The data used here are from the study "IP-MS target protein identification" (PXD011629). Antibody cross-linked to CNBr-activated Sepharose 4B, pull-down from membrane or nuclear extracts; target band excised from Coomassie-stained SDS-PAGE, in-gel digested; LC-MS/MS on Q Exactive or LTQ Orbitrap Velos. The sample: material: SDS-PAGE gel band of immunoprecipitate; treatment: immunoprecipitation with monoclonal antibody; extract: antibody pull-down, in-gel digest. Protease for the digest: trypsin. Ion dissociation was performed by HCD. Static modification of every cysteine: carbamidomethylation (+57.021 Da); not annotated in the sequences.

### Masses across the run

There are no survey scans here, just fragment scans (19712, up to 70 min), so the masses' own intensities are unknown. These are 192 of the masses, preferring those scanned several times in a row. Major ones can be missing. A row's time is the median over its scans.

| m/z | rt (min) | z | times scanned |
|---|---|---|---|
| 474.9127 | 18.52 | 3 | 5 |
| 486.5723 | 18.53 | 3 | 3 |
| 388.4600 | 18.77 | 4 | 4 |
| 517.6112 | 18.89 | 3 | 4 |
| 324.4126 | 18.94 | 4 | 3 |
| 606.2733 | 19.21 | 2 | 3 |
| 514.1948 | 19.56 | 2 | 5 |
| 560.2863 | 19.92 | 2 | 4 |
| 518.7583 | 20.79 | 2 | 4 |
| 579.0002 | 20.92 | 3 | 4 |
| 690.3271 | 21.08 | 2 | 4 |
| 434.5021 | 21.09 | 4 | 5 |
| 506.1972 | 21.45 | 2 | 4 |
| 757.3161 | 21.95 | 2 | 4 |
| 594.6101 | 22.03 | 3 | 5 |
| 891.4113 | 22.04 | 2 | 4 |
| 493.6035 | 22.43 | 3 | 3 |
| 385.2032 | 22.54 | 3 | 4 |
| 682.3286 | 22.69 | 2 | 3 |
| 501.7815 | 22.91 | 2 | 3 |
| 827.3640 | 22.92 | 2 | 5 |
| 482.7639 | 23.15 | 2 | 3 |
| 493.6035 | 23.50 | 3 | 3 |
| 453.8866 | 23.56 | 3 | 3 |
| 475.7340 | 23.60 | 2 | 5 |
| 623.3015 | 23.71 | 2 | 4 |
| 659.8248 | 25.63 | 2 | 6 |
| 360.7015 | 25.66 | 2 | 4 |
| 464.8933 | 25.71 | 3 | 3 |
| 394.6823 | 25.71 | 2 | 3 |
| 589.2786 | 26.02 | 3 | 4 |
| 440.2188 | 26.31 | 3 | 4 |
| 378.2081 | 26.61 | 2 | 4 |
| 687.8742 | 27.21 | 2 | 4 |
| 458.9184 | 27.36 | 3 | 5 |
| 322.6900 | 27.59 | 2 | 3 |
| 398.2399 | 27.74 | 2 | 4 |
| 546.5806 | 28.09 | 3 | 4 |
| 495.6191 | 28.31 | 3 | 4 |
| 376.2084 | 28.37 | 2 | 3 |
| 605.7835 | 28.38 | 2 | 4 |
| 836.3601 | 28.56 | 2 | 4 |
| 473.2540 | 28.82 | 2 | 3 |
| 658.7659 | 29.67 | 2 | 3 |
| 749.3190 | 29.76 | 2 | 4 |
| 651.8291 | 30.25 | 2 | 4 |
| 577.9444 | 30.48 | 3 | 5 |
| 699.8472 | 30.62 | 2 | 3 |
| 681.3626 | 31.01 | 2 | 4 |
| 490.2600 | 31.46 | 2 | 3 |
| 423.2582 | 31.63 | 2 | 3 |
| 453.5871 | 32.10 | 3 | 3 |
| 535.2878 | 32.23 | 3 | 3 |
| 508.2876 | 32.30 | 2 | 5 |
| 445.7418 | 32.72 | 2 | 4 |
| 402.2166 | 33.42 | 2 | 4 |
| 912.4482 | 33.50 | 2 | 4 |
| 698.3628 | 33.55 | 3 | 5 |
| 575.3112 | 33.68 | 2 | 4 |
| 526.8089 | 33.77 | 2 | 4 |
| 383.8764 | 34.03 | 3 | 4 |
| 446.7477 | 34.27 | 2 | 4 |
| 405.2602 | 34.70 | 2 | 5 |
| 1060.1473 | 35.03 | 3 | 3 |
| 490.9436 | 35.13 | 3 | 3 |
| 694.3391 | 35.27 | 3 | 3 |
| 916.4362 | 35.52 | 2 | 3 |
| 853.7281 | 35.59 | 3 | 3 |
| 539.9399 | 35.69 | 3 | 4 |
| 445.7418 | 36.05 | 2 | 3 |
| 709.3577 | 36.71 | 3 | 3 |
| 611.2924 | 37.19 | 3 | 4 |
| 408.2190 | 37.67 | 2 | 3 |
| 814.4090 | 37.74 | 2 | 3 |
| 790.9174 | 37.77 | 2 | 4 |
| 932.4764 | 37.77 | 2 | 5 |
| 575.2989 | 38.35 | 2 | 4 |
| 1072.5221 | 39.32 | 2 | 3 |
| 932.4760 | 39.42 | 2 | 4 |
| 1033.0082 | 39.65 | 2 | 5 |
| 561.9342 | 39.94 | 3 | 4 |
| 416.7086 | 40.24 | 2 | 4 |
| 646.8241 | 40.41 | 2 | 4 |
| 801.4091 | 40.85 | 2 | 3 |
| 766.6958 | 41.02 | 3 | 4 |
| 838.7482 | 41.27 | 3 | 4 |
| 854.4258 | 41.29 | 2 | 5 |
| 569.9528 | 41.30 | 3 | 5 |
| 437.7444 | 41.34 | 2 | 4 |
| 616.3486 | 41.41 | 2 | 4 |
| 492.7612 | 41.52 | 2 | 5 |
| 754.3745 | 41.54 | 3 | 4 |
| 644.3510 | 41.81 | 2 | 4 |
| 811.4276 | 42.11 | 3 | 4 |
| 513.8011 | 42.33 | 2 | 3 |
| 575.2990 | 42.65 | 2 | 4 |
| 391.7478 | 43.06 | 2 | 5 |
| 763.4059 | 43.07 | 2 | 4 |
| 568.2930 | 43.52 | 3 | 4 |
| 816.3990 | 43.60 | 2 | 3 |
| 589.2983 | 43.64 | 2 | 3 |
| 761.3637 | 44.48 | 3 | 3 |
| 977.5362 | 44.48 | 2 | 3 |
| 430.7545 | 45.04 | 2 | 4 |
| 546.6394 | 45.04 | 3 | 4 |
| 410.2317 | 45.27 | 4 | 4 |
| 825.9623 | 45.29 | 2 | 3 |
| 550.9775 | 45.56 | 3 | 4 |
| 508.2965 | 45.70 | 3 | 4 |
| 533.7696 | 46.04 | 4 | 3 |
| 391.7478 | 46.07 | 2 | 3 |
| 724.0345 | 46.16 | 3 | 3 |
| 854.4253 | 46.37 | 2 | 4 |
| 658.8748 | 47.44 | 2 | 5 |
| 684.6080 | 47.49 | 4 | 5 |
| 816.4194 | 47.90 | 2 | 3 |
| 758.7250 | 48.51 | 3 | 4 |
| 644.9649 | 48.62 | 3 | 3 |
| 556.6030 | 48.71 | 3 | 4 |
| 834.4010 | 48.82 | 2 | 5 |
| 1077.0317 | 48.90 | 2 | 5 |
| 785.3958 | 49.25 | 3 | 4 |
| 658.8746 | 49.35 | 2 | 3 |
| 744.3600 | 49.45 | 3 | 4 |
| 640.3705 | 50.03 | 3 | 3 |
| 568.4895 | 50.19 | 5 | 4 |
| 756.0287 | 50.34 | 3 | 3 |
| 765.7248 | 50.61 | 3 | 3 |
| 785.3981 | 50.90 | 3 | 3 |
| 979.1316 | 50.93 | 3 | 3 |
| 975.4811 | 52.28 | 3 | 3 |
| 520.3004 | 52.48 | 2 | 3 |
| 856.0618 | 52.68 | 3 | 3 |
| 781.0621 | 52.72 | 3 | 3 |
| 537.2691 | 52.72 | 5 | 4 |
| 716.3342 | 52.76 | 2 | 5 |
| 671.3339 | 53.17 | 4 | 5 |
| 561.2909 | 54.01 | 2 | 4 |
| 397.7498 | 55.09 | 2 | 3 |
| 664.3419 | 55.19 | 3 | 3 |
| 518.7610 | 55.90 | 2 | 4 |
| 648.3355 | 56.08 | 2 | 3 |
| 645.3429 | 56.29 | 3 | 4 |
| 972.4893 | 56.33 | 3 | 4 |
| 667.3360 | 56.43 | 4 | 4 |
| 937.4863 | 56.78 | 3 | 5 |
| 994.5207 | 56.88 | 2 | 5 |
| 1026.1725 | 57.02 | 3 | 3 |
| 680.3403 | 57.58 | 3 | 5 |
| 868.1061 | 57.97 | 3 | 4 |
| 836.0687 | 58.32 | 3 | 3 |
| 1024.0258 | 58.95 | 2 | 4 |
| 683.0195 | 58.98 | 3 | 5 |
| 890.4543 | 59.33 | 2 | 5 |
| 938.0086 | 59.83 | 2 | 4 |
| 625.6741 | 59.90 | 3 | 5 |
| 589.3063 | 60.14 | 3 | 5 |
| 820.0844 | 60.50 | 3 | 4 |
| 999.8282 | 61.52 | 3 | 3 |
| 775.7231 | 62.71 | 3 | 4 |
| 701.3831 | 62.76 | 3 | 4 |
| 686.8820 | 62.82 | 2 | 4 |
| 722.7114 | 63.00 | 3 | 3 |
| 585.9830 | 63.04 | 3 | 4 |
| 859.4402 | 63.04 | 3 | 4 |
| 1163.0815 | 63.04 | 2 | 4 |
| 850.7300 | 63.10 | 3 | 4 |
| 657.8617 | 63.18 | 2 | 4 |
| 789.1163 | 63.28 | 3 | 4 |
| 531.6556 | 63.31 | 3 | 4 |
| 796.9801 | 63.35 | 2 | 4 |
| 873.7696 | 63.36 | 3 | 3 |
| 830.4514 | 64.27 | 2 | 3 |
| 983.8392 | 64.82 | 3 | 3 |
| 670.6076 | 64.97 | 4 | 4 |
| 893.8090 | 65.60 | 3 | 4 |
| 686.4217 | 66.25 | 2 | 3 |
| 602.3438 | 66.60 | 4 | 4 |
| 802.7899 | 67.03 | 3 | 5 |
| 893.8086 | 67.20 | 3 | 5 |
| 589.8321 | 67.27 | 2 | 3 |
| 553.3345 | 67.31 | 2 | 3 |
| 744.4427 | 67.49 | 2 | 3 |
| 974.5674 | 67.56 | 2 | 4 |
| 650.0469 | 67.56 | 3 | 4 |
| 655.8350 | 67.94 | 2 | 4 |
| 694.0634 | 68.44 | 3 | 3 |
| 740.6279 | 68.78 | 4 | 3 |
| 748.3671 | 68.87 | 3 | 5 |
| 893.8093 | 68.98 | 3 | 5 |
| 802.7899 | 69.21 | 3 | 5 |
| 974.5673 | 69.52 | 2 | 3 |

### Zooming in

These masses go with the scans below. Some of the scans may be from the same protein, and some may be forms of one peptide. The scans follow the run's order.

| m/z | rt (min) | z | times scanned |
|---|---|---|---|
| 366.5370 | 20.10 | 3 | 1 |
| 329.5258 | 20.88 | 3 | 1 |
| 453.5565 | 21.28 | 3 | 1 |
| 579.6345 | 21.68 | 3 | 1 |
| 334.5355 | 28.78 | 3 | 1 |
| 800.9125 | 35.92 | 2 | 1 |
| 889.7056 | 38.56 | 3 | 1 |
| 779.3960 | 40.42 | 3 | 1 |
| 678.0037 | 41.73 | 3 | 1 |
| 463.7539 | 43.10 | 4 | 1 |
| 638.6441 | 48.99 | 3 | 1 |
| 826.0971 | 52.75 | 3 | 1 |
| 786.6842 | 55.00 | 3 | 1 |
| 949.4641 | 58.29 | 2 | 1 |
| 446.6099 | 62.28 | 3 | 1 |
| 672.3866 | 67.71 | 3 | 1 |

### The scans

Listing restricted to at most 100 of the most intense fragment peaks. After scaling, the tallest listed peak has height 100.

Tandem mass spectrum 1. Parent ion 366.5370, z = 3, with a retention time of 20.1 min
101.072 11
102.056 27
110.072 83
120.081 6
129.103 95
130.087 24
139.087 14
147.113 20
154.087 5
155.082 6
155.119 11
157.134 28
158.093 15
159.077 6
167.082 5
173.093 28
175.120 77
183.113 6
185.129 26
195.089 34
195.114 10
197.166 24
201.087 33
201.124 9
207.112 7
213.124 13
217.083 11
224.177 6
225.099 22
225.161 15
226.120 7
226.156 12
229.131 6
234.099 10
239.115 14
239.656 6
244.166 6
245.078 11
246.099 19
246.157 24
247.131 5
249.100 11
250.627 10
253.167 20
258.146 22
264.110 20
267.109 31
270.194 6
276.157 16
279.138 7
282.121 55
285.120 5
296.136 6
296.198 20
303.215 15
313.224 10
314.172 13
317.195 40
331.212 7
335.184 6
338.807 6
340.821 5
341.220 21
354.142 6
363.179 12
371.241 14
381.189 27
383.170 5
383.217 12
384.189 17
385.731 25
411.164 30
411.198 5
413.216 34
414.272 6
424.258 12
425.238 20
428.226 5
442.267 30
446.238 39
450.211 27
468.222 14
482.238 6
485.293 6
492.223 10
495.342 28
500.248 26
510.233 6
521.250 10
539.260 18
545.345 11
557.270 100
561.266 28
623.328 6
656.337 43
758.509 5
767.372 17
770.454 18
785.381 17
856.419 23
Interpretation: KLAEVGSHEK [99%]
Source protein: Membrane-associated tyrosine- and threonine-specific cdc2-inhibitory kinase (PKMYT1, Q99640, Homo sapiens)
Fragment assignments:
  102.056 imm. E
  110.072 imm. H
  129.103 y1-H2O
  130.087 y1-NH3
  147.113 y1
  207.112 y3++
  213.124 b4-NH3++
  224.177 b2-H2O
  225.161 b2-NH3
  250.627 y4++
  258.146 y2-H2O
  276.157 y2
  279.138 y5++
  296.198 b3-NH3
  313.224 b3
  314.172 int(LAE)
  354.142 int(SHE)
  384.189 y7-H2O++
  411.164 int(GSHE)
  413.216 y3
  414.272 a4
  424.258 b4-H2O
  425.238 b4-NH3
  442.267 b4
  482.238 y4-H2O
  500.248 y4
  539.260 y5-H2O
  557.270 y5
  656.337 y6
  767.372 y7-H2O
  785.381 y7
  856.419 y8
Probably mixed in: HGSVSADEAAR, charge 3, m/z 367.18; its peaks: y1 175.120, b2 195.089, y2 246.157, b3 282.121, y3 317.195, b4 381.189, y4 446.238, b5 468.222, y5 561.266

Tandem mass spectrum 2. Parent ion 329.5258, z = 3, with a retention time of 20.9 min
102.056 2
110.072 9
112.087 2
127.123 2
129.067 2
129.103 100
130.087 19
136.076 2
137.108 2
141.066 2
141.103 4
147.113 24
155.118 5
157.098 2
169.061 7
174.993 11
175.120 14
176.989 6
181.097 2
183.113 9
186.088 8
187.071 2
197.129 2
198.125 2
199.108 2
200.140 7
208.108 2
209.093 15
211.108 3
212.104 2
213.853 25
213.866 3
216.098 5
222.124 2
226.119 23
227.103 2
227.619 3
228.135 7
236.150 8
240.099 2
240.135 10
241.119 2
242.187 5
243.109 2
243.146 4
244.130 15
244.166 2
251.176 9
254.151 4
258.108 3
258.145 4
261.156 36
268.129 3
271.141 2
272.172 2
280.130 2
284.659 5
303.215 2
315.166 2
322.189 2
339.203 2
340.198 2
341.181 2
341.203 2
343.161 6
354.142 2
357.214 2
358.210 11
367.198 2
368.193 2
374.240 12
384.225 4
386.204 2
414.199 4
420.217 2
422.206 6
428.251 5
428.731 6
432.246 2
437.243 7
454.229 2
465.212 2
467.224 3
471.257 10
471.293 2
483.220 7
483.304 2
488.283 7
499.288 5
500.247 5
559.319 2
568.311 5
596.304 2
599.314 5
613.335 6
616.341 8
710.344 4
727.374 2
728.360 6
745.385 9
Interpretation: LKEGANINK [99%]
Source protein: Kinesin-like protein KIF1B (KIF1B, O60333, Homo sapiens) (or a close relative)
Fragment assignments:
  102.056 imm. E
  129.103 y1-H2O
  130.087 y1-NH3
  147.113 y1
  240.099 int(EGA-H2O)
  242.187 b2
  243.109 int(GAN)
  243.146 y2-H2O
  244.130 y2-NH3
  258.108 int(EGA)
  261.156 y2
  315.166 int(KEG)
  357.214 y3-NH3
  374.240 y3
  386.204 int(KEGA)
  428.251 b4
  428.731 y8-NH3++
  437.243 y8++
  471.257 y4-NH3
  471.293 a5
  488.283 y4
  499.288 b5
  559.319 y5
  596.304 b6-NH3
  599.314 y6-NH3
  613.335 b6
  616.341 y6
  727.374 y7-H2O
  728.360 y7-NH3
  745.385 y7

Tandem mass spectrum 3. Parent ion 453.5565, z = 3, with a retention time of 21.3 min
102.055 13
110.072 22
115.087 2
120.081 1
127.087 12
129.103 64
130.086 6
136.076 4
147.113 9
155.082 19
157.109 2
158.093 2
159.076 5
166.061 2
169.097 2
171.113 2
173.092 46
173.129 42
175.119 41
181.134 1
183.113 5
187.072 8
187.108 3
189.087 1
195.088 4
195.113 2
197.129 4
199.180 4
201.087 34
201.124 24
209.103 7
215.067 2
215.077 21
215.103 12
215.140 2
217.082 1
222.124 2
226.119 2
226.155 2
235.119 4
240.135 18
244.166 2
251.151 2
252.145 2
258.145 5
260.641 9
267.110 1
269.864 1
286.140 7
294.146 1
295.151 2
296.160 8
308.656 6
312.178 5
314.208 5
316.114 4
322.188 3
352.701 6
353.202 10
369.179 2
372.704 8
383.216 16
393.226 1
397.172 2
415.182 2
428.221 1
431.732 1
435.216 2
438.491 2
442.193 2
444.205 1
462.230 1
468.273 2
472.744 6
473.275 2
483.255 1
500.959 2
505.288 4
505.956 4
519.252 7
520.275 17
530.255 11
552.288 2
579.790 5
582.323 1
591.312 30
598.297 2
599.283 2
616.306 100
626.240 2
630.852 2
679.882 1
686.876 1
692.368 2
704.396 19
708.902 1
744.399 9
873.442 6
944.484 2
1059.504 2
Interpretation: AEVDAEKPGATDR [99%]
Source protein: Rho guanine nucleotide exchange factor 1 (ARHGEF1, Q92888, Homo sapiens)
Fragment assignments:
  102.055 imm. E
  157.109 y1-H2O
  158.093 y1-NH3
  173.092 a2
  175.119 y1
  201.087 b2
  226.119 int(PGA)
  286.140 int(VDA)
  308.656 y6++
  316.114 int(DAE)
  372.704 y7++
  397.172 b4-H2O
  415.182 b4
  428.221 y8-H2O++
  442.193 int(PGATD)
  462.230 y4
  472.744 y9++
  519.252 y5
  530.255 y10++
  579.790 y11++
  598.297 y6-H2O
  599.283 y6-NH3
  616.306 y6
  744.399 y7
  873.442 y8
  944.484 y9
  1059.504 y10

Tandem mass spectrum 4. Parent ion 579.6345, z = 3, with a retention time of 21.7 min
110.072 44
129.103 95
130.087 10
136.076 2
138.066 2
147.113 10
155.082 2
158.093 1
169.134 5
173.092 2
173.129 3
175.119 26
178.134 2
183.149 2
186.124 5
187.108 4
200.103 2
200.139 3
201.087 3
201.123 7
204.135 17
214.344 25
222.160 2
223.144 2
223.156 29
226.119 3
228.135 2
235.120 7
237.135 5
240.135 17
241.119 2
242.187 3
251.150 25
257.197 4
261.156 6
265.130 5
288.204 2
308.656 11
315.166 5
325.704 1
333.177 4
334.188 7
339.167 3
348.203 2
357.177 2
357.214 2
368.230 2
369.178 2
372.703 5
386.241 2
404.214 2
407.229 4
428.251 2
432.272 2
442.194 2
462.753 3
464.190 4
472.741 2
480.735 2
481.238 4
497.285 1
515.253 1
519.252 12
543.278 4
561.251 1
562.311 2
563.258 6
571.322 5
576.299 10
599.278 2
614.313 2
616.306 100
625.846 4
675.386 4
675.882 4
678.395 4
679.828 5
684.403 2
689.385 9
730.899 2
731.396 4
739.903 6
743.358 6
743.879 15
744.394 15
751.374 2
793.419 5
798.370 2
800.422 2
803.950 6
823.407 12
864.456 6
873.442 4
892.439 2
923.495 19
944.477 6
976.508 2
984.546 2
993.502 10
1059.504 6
Relative to scan 3, the neutral mass is about 378.23 Da heavier. The peaks in common include scan 3's y6, y6++, y7, y7++, y8, y9, y9++ and y10. Moved by the same mass: scan 3's b4 to 793.419 (b7 here).
Interpretation: HLKAEVDAEKPGATDR [99%]
Source protein: Rho guanine nucleotide exchange factor 1 (ARHGEF1, Q92888, Homo sapiens)
Fragment assignments:
  110.072 imm. H
  155.082 int(PG)
  158.093 y1-NH3
  173.092 int(AT)
  175.119 y1
  200.139 int(KA)
  201.087 int(AE)
  223.156 a2
  226.119 int(PGA)
  242.187 int(LK)
  251.150 b2
  308.656 y6++
  372.703 y7++
  428.251 int(KAEV)
  432.272 b4-H2O
  442.194 int(PGATD)
  472.741 y9++
  519.252 y5
  599.278 y6-NH3
  616.306 y6
  678.395 b6
  679.828 y13++
  743.879 y14++
  744.394 y7
  793.419 b7
  800.422 y15++
  864.456 b8
  873.442 y8
  944.477 y9
  993.502 b9
  1059.504 y10
Probably mixed in: KKEVAGAKPHITAAEGK, charge 3, m/z 579.00; its peaks: y1 147.113, y2 204.135, b2 257.197, y3 333.177, b3 386.241, y4 404.214, y6 576.299, b7 684.403, y7 689.385, y9 923.495

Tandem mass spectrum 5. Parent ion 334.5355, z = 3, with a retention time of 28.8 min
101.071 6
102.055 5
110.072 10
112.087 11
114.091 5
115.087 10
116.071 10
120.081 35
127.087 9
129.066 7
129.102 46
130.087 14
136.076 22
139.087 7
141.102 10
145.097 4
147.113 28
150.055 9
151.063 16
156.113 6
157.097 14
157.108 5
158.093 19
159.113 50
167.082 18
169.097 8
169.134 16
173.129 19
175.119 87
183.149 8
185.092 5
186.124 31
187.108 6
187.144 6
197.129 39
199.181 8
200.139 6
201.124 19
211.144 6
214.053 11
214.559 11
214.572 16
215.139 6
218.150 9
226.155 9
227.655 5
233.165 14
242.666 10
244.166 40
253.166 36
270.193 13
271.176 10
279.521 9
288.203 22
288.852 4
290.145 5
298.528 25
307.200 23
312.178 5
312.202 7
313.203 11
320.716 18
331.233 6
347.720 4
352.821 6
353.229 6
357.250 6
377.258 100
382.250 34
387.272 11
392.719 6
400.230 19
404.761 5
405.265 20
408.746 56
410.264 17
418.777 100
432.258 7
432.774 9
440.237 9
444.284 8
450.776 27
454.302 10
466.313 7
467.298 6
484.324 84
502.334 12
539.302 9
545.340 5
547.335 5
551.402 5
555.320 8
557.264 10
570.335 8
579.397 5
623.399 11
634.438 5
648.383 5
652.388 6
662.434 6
Interpretation: TM[Oxidation]LRPVLR [99%]
Source protein: Rho guanine nucleotide exchange factor 1 (ARHGEF1, Q92888, Homo sapiens)
Fragment assignments:
  112.087 imm. R-NH3
  157.108 y1-H2O
  158.093 y1-NH3
  175.119 y1
  185.092 b2-CH4SO
  242.666 y4++
  270.193 y2-H2O
  271.176 y2-NH3
  288.203 y2
  312.202 y5-NH3++
  313.203 precursor-CH4SO+++
  320.716 y5++
  353.229 int(RPV)
  377.258 y6++
  387.272 y3
  418.777 y7-CH4SO++
  450.776 y7++
  466.313 y4-H2O
  467.298 y4-NH3
  484.324 y4
  623.399 y5-NH3

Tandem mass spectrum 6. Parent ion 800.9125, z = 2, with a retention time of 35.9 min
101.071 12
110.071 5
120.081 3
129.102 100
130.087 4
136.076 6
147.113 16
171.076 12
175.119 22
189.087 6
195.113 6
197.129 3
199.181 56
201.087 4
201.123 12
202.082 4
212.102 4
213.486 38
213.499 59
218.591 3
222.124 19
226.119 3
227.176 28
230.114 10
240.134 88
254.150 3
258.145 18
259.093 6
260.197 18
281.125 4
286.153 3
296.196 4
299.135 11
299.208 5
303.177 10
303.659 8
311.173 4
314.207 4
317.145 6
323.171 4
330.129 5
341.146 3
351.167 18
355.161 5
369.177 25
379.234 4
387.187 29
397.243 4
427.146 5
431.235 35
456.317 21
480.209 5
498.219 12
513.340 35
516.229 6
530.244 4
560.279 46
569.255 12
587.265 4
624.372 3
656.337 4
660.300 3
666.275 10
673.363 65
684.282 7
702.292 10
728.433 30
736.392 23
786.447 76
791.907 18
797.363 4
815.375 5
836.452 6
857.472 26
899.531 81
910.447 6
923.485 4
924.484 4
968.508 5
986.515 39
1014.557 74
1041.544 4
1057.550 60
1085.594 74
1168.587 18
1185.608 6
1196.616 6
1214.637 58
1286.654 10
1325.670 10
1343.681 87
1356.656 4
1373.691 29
Interpretation: EKEEADLLLEQQR [99%]
Source protein: Kinesin-like protein KIF1B (KIF1B, O60333, Homo sapiens) (or a close relative)
Fragment assignments:
  101.071 imm. Q
  175.119 y1
  201.087 int(EA)
  240.134 b2-H2O
  258.145 b2
  259.093 int(EE)
  286.153 y2-NH3
  303.177 y2
  330.129 int(EEA)
  369.177 b3-H2O
  387.187 b3
  431.235 y3
  498.219 b4-H2O
  516.229 b4
  560.279 y4
  569.255 b5-H2O
  587.265 b5
  656.337 y5-NH3
  673.363 y5
  684.282 b6-H2O
  702.292 b6
  736.392 y12++
  786.447 y6
  791.907 precursor-H2O++
  797.363 b7-H2O
  815.375 b7
  899.531 y7
  910.447 b8-H2O
  1014.557 y8
  1041.544 b9
  1085.594 y9
  1196.616 y10-H2O
  1214.637 y10
  1325.670 y11-H2O
  1343.681 y11
Probably mixed in: LLSTQAEESQGPVLK, charge 2, m/z 800.43; its peaks: y1 147.113, b2 227.176, y2 260.197, b3 314.207, y4 456.317, y5 513.340, y7 728.433, y8 857.472, y9 986.515, y10 1057.550, y11 1185.608, y12 1286.654, y13 1373.691

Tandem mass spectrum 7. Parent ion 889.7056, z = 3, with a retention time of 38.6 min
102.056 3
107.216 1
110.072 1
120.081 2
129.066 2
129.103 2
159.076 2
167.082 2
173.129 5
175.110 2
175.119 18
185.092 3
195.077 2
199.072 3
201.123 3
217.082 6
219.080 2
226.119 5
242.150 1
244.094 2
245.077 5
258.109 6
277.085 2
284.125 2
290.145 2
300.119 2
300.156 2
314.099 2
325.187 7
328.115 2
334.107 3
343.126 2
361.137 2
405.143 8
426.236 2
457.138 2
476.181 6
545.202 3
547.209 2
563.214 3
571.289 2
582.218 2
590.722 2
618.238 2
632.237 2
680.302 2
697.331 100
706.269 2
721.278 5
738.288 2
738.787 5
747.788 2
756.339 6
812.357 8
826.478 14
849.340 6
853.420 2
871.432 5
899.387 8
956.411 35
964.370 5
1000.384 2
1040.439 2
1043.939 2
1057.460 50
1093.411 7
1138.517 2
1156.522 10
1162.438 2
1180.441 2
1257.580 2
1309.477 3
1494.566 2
Interpretation: AGEM[Oxidation]ASSAQDESETTVTGSDPFYDR [99%]
Source protein: Kinesin-like protein KIF1B (KIF1B, O60333, Homo sapiens)
Fragment assignments:
  102.056 imm. E
  120.081 imm. F
  129.066 b2
  159.076 int(AS)
  173.129 int(TV-CO)
  175.119 y1
  199.072 int(ES-H2O)
  201.123 int(TV)
  217.082 int(ES)
  219.080 int(M[Oxidation]A)
  244.094 int(QD)
  245.077 int(DE)
  258.109 b3
  277.085 int(EM[Oxidation])
  290.145 y2
  300.119 int(SDP)
  334.107 int(GEM[Oxidation])
  361.137 int(TGSD)
  405.143 b4
  476.181 b5
  545.202 b6-H2O
  563.214 b6
  632.237 b7-H2O
  680.302 y5-NH3
  697.331 y5
  721.278 b8
  812.357 y6
  849.340 b9
  899.387 y7
  956.411 y8
  964.370 b10
  1040.439 y9-NH3
  1043.939 y19-H2O++
  1057.460 y9
  1093.411 b11
  1138.517 y10-H2O
  1156.522 y10
  1162.438 b12-H2O
  1180.441 b12
  1257.580 y11
  1309.477 b13
  1494.566 b15-NH3

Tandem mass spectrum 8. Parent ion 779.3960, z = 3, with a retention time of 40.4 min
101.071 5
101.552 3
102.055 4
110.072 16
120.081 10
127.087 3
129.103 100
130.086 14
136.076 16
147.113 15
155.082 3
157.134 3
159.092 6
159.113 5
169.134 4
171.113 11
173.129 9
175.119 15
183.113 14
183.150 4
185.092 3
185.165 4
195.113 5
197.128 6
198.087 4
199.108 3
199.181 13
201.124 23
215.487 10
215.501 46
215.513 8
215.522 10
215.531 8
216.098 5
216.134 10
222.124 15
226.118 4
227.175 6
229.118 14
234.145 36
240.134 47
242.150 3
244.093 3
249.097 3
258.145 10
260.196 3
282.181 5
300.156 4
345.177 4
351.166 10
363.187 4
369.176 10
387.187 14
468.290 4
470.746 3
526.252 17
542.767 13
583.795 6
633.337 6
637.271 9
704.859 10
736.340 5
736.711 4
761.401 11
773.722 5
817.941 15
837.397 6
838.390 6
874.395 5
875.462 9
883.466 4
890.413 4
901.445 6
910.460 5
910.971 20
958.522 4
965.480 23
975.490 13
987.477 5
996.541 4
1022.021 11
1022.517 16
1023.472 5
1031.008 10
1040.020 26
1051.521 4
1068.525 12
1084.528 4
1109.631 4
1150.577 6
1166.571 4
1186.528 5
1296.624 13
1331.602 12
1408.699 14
Against scan 6, the neutral mass is about 735.36 Da heavier. Shared peaks include scan 6's b2 and b3. Moved by the same mass: that scan's y1 to 910.460 (y7 here), y3 to 1166.571 (y9 here), y5 to 1408.699 (y11 here).
Interpretation: EKEEADLLLEQQRLDYESK [90%]
Source protein: Kinesin-like protein KIF1B (KIF1B, O60333, Homo sapiens)
Fragment assignments:
  101.071 imm. Q
  102.055 a1
  129.103 y1-H2O
  130.086 y1-NH3
  136.076 imm. Y
  147.113 y1
  185.092 b3-H2O++
  216.134 y2-H2O
  234.145 y2
  240.134 b2-H2O
  258.145 b2
  300.156 int(ADL)
  345.177 y3-H2O
  363.187 y3
  369.176 b3-H2O
  387.187 b3
  526.252 y4
  583.795 y9++
  704.859 y11++
  736.340 y6-H2O
  761.401 y12++
  773.722 precursor-NH3+++
  817.941 y13++
  875.462 y14++
  910.460 y7
  910.971 y15++
  975.490 y16++
  1031.008 y17-H2O++
  1040.020 y17++
  1166.571 y9
  1408.699 y11

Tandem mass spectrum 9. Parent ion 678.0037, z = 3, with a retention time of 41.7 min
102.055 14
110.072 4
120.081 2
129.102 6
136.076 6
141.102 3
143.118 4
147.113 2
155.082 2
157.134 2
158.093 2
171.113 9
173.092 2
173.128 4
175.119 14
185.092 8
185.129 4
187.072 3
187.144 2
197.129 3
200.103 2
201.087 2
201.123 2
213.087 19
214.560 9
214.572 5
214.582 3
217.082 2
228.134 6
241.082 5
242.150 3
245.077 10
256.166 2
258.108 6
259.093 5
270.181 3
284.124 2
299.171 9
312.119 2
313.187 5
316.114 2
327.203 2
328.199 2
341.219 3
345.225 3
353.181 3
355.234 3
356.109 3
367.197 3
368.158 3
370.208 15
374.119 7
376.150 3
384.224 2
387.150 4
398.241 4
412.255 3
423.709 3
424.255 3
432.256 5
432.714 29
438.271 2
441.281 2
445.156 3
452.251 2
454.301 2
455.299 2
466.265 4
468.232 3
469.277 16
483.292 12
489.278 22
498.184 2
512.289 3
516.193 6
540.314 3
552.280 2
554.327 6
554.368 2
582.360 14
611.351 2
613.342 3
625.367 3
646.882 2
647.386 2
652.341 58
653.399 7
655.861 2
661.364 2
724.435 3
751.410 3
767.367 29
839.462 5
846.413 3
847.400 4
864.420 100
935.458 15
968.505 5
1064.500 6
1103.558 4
Interpretation: VAVQAIAADEEAPDYGSGIR [99%]
Source protein: Kinesin-like protein KIF1B (KIF1B, O60333, Homo sapiens)
Fragment assignments:
  102.055 imm. E
  136.076 imm. Y
  143.118 a2
  157.134 int(AI-CO)
  158.093 y1-NH3
  171.113 b2
  173.092 int(EA-CO)
  175.119 y1
  185.092 int(PD-CO)
  185.129 int(AI)
  187.072 int(AD)
  200.103 int(QA)
  201.087 int(EA)
  213.087 int(PD)
  217.082 int(DE-CO)
  228.134 int(VQ)
  241.082 int(EE-H2O)
  245.077 int(DE)
  256.166 int(AIA)
  258.108 int(AAD)
  259.093 int(EE)
  270.181 b3
  284.124 int(APD)
  299.171 int(AVQ)
  313.187 int(QAI)
  316.114 int(ADE)
  327.203 int(AIAA)
  328.199 y3-NH3
  345.225 y3
  356.109 int(DEE-H2O)
  370.208 int(AVQA)
  374.119 int(DEE)
  376.150 int(PDY)
  384.224 int(QAIA)
  387.150 int(AADE)
  398.241 b4
  412.255 int(VQAI)
  423.709 y8-H2O++
  432.256 y4
  432.714 y8++
  441.281 a5
  445.156 int(ADEE)
  452.251 b5-NH3
  468.232 y9++
  469.277 b5
  489.278 y5
  554.368 a6
  582.360 b6
  652.341 y6
  653.399 b7
  724.435 b8
  767.367 y7
  839.462 b9
  846.413 y8-H2O
  847.400 y8-NH3
  864.420 y8
  935.458 y9
  968.505 b10
  1064.500 y10

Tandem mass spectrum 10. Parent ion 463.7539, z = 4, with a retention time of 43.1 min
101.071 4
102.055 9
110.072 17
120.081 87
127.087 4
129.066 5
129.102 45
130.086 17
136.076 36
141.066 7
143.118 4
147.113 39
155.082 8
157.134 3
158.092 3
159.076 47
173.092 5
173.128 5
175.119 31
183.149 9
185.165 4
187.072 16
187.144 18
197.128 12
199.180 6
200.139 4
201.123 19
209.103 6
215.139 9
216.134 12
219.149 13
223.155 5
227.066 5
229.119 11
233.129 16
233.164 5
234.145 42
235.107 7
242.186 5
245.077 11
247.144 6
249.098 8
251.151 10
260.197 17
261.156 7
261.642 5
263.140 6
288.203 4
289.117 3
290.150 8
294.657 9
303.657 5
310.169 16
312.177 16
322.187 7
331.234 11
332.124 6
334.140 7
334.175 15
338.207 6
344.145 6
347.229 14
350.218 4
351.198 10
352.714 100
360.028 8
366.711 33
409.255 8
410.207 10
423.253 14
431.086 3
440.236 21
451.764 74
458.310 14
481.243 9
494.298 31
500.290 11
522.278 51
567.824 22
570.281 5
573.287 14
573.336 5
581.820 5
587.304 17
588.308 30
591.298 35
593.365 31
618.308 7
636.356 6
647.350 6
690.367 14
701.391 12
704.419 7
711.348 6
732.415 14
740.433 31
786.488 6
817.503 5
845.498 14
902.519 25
Interpretation: VREHPLLGPYVEDLSK [99%]
Source protein: Kinesin-like protein KIF1B (KIF1B, O60333, Homo sapiens) (or a close relative)
Fragment assignments:
  102.055 imm. E
  110.072 imm. H
  120.081 b2-NH3++
  129.102 y1-H2O
  130.086 y1-NH3
  136.076 imm. Y
  147.113 y1
  216.134 y2-H2O
  234.145 y2
  261.642 b4++
  310.169 b5++
  344.145 int(VED)
  347.229 y3
  366.711 b6++
  423.253 b7++
  451.764 b8++
  500.290 b9++
  522.278 b4
  573.287 y5-H2O
  581.820 b10++
  591.298 y5
  690.367 y6
  704.419 a6
  732.415 b6
  817.503 a7
  845.498 b7
  902.519 b8
Probably mixed in: DAFVYAIK, charge 2, m/z 463.75; its peaks: b2 187.072, y2 260.197, y3 331.234, b3 334.140, y4 494.298, y5 593.365, y6 740.433

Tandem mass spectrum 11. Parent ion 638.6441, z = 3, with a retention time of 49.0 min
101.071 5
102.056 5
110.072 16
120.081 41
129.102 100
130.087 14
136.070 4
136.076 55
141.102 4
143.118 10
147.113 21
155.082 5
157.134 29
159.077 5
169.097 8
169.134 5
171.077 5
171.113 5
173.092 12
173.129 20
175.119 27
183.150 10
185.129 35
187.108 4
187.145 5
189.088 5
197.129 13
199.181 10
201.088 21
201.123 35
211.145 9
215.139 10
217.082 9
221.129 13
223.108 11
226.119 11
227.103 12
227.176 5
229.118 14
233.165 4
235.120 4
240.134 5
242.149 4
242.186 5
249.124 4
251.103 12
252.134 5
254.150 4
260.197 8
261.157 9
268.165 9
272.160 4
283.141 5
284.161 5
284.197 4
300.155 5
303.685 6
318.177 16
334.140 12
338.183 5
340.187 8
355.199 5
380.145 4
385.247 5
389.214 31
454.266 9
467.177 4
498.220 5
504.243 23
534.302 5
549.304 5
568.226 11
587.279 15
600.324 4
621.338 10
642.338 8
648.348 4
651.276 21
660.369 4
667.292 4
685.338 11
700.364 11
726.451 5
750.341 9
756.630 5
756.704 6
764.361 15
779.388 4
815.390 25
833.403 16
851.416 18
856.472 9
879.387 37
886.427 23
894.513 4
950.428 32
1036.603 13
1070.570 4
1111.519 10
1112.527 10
Interpretation: LAVTSYTDIADLM[Oxidation]DAGNK [99%]
Source protein: Kinesin-like protein KIF1B (KIF1B, O60333, Homo sapiens)
Fragment assignments:
  129.102 y1-H2O
  130.087 y1-NH3
  136.076 imm. Y
  147.113 y1
  157.134 a2
  185.129 b2
  254.150 int(AVT-H2O)
  261.157 y2
  272.160 int(AVT)
  284.197 b3
  300.155 int(DIA)
  318.177 y3
  380.145 int(YTD)
  385.247 b4
  389.214 y4
  454.266 b5-H2O
  467.177 int(SYTD)
  504.243 y5
  587.279 y6-CH4SO
  651.276 y6
  700.364 y7-CH4SO
  764.361 y7
  815.390 y8-CH4SO
  833.403 b8-H2O
  851.416 b8
  879.387 y8
  886.427 y9-CH4SO
  950.428 y9

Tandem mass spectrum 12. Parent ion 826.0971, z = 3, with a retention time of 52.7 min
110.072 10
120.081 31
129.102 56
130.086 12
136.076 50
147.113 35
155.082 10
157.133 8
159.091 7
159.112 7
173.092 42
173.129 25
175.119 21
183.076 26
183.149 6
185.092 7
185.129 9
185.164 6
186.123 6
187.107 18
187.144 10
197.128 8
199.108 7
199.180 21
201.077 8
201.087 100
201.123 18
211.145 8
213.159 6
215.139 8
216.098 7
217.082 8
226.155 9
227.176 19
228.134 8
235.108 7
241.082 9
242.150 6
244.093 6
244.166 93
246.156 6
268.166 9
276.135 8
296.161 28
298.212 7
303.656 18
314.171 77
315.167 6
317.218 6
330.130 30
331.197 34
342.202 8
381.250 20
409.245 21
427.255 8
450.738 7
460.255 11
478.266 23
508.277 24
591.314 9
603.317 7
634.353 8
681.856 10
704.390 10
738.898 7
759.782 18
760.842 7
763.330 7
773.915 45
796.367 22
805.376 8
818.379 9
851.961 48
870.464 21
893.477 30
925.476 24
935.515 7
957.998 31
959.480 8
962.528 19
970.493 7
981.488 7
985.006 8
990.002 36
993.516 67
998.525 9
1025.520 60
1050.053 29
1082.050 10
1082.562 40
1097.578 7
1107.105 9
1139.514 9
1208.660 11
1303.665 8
Interpretation: EALLAEM[Oxidation]GVAIREDGGTLGVFSPK [99%]
Source protein: Kinesin-like protein KIF1B (KIF1B, O60333, Homo sapiens)
Fragment assignments:
  120.081 imm. F
  129.102 y1-H2O
  130.086 y1-NH3
  147.113 y1
  157.133 int(AL-CO)
  173.092 a2
  183.076 b2-H2O
  185.092 int(SP)
  185.129 int(AL)
  187.144 int(TL-CO)
  197.128 int(TL-H2O)
  199.180 int(LL-CO)
  201.087 b2
  215.139 int(TL)
  216.098 int(GGT)
  226.155 y2-H2O
  227.176 int(LL)
  228.134 int(GVA)
  235.108 int(FS)
  244.166 y2
  296.161 b3-H2O
  298.212 int(ALL)
  314.171 b3
  331.197 y3
  409.245 b4-H2O
  427.255 b4
  460.255 y4-H2O
  478.266 y4
  634.353 y6
  681.856 y13++
  773.915 y15++
  851.961 y17++
  893.477 y18-CH4SO++
  925.476 y18++
  957.998 y19-CH4SO++
  962.528 y10
  981.488 y19-NH3++
  990.002 y19++
  993.516 y20-CH4SO++
  1025.520 y20++
  1082.050 y21++

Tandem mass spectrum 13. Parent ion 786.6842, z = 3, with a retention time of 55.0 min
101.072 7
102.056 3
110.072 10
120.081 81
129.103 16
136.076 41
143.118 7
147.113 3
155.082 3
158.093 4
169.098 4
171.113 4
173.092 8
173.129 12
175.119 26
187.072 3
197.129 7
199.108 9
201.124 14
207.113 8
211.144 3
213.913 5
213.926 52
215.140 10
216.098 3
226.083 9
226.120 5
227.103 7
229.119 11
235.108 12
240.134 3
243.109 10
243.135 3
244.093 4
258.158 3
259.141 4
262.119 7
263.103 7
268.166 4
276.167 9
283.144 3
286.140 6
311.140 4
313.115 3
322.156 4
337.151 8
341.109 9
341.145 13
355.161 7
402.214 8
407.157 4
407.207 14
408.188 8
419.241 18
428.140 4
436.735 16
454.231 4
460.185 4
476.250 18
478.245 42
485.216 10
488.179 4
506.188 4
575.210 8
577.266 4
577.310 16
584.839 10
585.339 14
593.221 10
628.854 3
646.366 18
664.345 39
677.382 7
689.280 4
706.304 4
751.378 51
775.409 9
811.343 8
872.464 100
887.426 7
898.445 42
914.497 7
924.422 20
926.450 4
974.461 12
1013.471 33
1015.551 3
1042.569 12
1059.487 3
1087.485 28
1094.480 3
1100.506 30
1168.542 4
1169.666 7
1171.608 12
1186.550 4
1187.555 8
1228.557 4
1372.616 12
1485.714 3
Interpretation: ISFDNEYFNQSDFSSVAMTR [99%]
Source protein: Kinesin-like protein KIF1B (KIF1B, O60333, Homo sapiens)
Fragment assignments:
  101.072 imm. Q
  102.056 imm. E
  120.081 imm. F
  136.076 imm. Y
  158.093 y1-NH3
  173.129 a2
  175.119 y1
  201.124 b2
  258.158 y2-H2O
  259.141 y2-NH3
  276.167 y2
  407.157 int(NEY)
  407.207 y3
  478.245 y4
  506.188 int(FDNE)
  577.266 b5
  577.310 y5
  664.345 y6
  689.280 b6-NH3
  706.304 b6
  751.378 y7
  898.445 y8
  1013.471 y9
  1100.506 y10
  1228.557 y11
Probably mixed in: FEAHPNDLYVEGLPENIPFR, charge 3, m/z 786.39; its peaks: y3 419.241, b4 485.216, y5 646.366, y6 775.409, b7 811.343, y7 872.464, b8 924.422, y9 1042.569, b9 1087.485, y10 1171.608, b10 1186.550, b12 1372.616

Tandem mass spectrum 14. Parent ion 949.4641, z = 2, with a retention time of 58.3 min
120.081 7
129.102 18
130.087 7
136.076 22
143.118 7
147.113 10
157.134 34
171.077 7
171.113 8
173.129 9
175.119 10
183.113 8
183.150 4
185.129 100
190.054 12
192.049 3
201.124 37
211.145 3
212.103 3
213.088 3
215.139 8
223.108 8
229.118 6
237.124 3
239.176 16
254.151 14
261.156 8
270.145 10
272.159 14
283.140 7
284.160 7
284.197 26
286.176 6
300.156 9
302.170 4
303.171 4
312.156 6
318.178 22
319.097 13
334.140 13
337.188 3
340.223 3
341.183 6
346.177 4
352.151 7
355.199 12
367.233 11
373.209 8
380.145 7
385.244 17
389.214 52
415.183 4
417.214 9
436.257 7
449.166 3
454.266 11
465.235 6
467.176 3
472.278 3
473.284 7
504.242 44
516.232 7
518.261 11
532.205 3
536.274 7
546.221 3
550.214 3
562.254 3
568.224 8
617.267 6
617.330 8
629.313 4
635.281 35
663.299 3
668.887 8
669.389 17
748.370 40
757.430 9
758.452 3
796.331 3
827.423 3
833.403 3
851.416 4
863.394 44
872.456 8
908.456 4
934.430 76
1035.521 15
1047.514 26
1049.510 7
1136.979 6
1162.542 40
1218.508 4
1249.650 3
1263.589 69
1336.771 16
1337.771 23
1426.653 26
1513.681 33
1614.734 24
Against scan 11, the neutral mass is about 16.00 Da lighter. Recurring here: that scan's b3, b4, b8, y1, y2, y3, y4 and y5. Shifted by that mass: scan 11's y6 to 635.281, y7 to 748.370, y8 to 863.394, y9 to 934.430.
Interpretation: LAVTSYTDIADLMDAGNK [99%]
Source protein: Kinesin-like protein KIF1B (KIF1B, O60333, Homo sapiens)
Fragment assignments:
  129.102 y1-H2O
  130.087 y1-NH3
  136.076 imm. Y
  143.118 int(AV-CO)
  147.113 y1
  157.134 a2
  171.113 int(AV)
  185.129 b2
  229.118 int(DI)
  254.151 int(AVT-H2O)
  261.156 y2
  272.159 int(AVT)
  284.197 b3
  300.156 int(DIA)
  318.178 y3
  334.140 int(TSY-H2O)
  352.151 int(TSY)
  367.233 b4-H2O
  380.145 int(YTD)
  385.244 b4
  389.214 y4
  415.183 int(DIAD)
  454.266 b5-H2O
  467.176 int(SYTD)
  472.278 b5
  504.242 y5
  617.267 y6-H2O
  617.330 b6-H2O
  635.281 y6
  748.370 y7
  833.403 b8-H2O
  851.416 b8
  863.394 y8
  934.430 y9
  1047.514 y10
  1162.542 y11
  1263.589 y12
  1426.653 y13
  1513.681 y14
  1614.734 y15
Probably mixed in: VTELQQQPLCTSVNTIYDNAVQGLR, charge 3, m/z 949.81; its peaks: y1 175.119, b2 201.124, y4 473.284, y7 757.430, b7 827.423, y8 872.456, y9 1035.521, y11 1249.650

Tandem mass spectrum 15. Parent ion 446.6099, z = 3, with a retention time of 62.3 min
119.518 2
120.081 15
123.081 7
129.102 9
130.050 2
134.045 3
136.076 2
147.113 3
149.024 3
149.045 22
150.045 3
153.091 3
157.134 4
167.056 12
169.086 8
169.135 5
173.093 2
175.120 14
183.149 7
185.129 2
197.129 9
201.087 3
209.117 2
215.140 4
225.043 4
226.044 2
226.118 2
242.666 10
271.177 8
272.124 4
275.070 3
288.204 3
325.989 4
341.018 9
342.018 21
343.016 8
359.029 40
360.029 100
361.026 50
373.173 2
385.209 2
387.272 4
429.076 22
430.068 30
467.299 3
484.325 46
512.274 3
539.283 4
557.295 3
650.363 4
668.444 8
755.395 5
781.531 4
Interpretation: ATAEALLALPVLR [99%]
Source protein: Membrane-associated tyrosine- and threonine-specific cdc2-inhibitory kinase (PKMYT1, Q99640, Homo sapiens)
Fragment assignments:
  173.093 b2
  175.120 y1
  226.118 b3-H2O
  242.666 y4++
  271.177 y2-NH3
  272.124 int(AEA)
  288.204 y2
  373.173 b4
  385.209 int(AEAL)
  387.272 y3
  467.299 y4-NH3
  484.325 y4
  539.283 b6-H2O
  557.295 b6
  668.444 y6
  781.531 y7

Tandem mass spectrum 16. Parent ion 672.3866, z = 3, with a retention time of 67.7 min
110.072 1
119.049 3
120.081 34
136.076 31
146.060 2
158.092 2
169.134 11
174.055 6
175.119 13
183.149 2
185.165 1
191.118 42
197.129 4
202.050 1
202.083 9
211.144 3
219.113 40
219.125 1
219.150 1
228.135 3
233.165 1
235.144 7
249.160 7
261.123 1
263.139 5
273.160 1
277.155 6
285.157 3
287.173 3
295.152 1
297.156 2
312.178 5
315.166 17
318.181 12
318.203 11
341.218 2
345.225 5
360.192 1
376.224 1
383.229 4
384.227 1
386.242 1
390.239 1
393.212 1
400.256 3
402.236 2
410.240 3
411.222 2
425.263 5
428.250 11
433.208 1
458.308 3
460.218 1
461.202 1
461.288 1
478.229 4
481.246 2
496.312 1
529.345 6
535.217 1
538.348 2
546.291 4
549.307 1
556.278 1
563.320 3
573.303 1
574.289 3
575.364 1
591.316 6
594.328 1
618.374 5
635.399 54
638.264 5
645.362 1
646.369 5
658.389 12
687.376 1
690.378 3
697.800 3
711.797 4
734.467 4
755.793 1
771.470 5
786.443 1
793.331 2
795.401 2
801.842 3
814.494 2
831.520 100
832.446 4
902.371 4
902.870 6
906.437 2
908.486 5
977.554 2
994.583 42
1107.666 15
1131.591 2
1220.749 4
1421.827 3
Interpretation: AFVYLSNLLYPVPLIHR [99%]
Source protein: Kinesin-like protein KIF1B (KIF1B, O60333, Homo sapiens)
Fragment assignments:
  110.072 imm. H
  120.081 imm. F
  136.076 imm. Y
  158.092 y1-NH3
  169.134 int(PV-CO)
  175.119 y1
  183.149 int(PL-CO)
  191.118 a2
  197.129 int(PV)
  202.083 int(SN)
  211.144 int(PL)
  219.113 b2
  228.135 int(NL)
  235.144 int(VY-CO)
  249.160 int(YL-CO)
  261.123 int(YP)
  263.139 int(VY)
  277.155 int(YL)
  295.152 y2-NH3
  297.156 int(LSN-H2O)
  312.178 y2
  315.166 int(LSN)
  318.181 b3
  318.203 y5++
  341.218 int(NLL)
  360.192 int(YPV)
  376.224 int(VYL)
  390.239 int(LLY)
  425.263 y3
  428.250 int(LSNL)
  461.288 int(PLIH)
  478.229 int(YLSN)
  481.246 b4
  538.348 y4
  594.328 b5
  618.374 y5-NH3
  635.399 y5
  734.467 y6
  795.401 b7
  814.494 y7-NH3
  831.520 y7
  908.486 b8
  977.554 y8-NH3
  994.583 y8
  1107.666 y9
  1220.749 y10
  1421.827 y12

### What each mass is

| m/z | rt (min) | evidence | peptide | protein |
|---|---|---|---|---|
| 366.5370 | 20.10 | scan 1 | KLAEVGSHEK | PKMYT1 |
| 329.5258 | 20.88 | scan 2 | LKEGANINK | KIF1B (or a close relative) |
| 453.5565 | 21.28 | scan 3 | AEVDAEKPGATDR | ARHGEF1 |
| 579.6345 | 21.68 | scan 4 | HLKAEVDAEKPGATDR | ARHGEF1 |
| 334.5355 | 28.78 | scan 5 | TM[Oxidation]LRPVLR | ARHGEF1 |
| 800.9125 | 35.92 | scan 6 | EKEEADLLLEQQR | KIF1B (or a close relative) |
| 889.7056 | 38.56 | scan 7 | AGEM[Oxidation]ASSAQDESETTVTGSDPFYDR | KIF1B |
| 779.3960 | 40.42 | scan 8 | EKEEADLLLEQQRLDYESK | KIF1B |
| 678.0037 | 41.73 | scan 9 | VAVQAIAADEEAPDYGSGIR | KIF1B |
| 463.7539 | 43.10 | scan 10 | VREHPLLGPYVEDLSK | KIF1B (or a close relative) |
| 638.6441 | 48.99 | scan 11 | LAVTSYTDIADLM[Oxidation]DAGNK | KIF1B |
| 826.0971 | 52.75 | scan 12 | EALLAEM[Oxidation]GVAIREDGGTLGVFSPK | KIF1B |
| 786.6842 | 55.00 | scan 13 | ISFDNEYFNQSDFSSVAMTR | KIF1B |
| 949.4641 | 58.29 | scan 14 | LAVTSYTDIADLMDAGNK | KIF1B |
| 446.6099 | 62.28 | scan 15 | ATAEALLALPVLR | PKMYT1 |
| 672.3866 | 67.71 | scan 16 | AFVYLSNLLYPVPLIHR | KIF1B |

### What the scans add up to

- Scans 1 and 15: 2 peptides of Membrane-associated tyrosine- and threonine-specific cdc2-inhibitory kinase (PKMYT1, Q99640, Homo sapiens). These scans cover residues 154-163 and 348-360 of its 499 residues.
- Scans 2, 6, 7, 8, 9, 10, 11, 12, 13, 14 and 16: 10 peptides of Kinesin-like protein KIF1B (KIF1B, O60333, Homo sapiens). These scans cover residues 168-201, 265-273, 506-529, 692-710, 859-883, 976-992, 1008-1027 and 1034-1053 of its 1816 residues. 3 of the peptides could also come from a close relative.
- Scans 3, 4 and 5: 3 peptides of Rho guanine nucleotide exchange factor 1 (ARHGEF1, Q92888, Homo sapiens). These scans cover residues 286-301 and 702-709 of its 912 residues.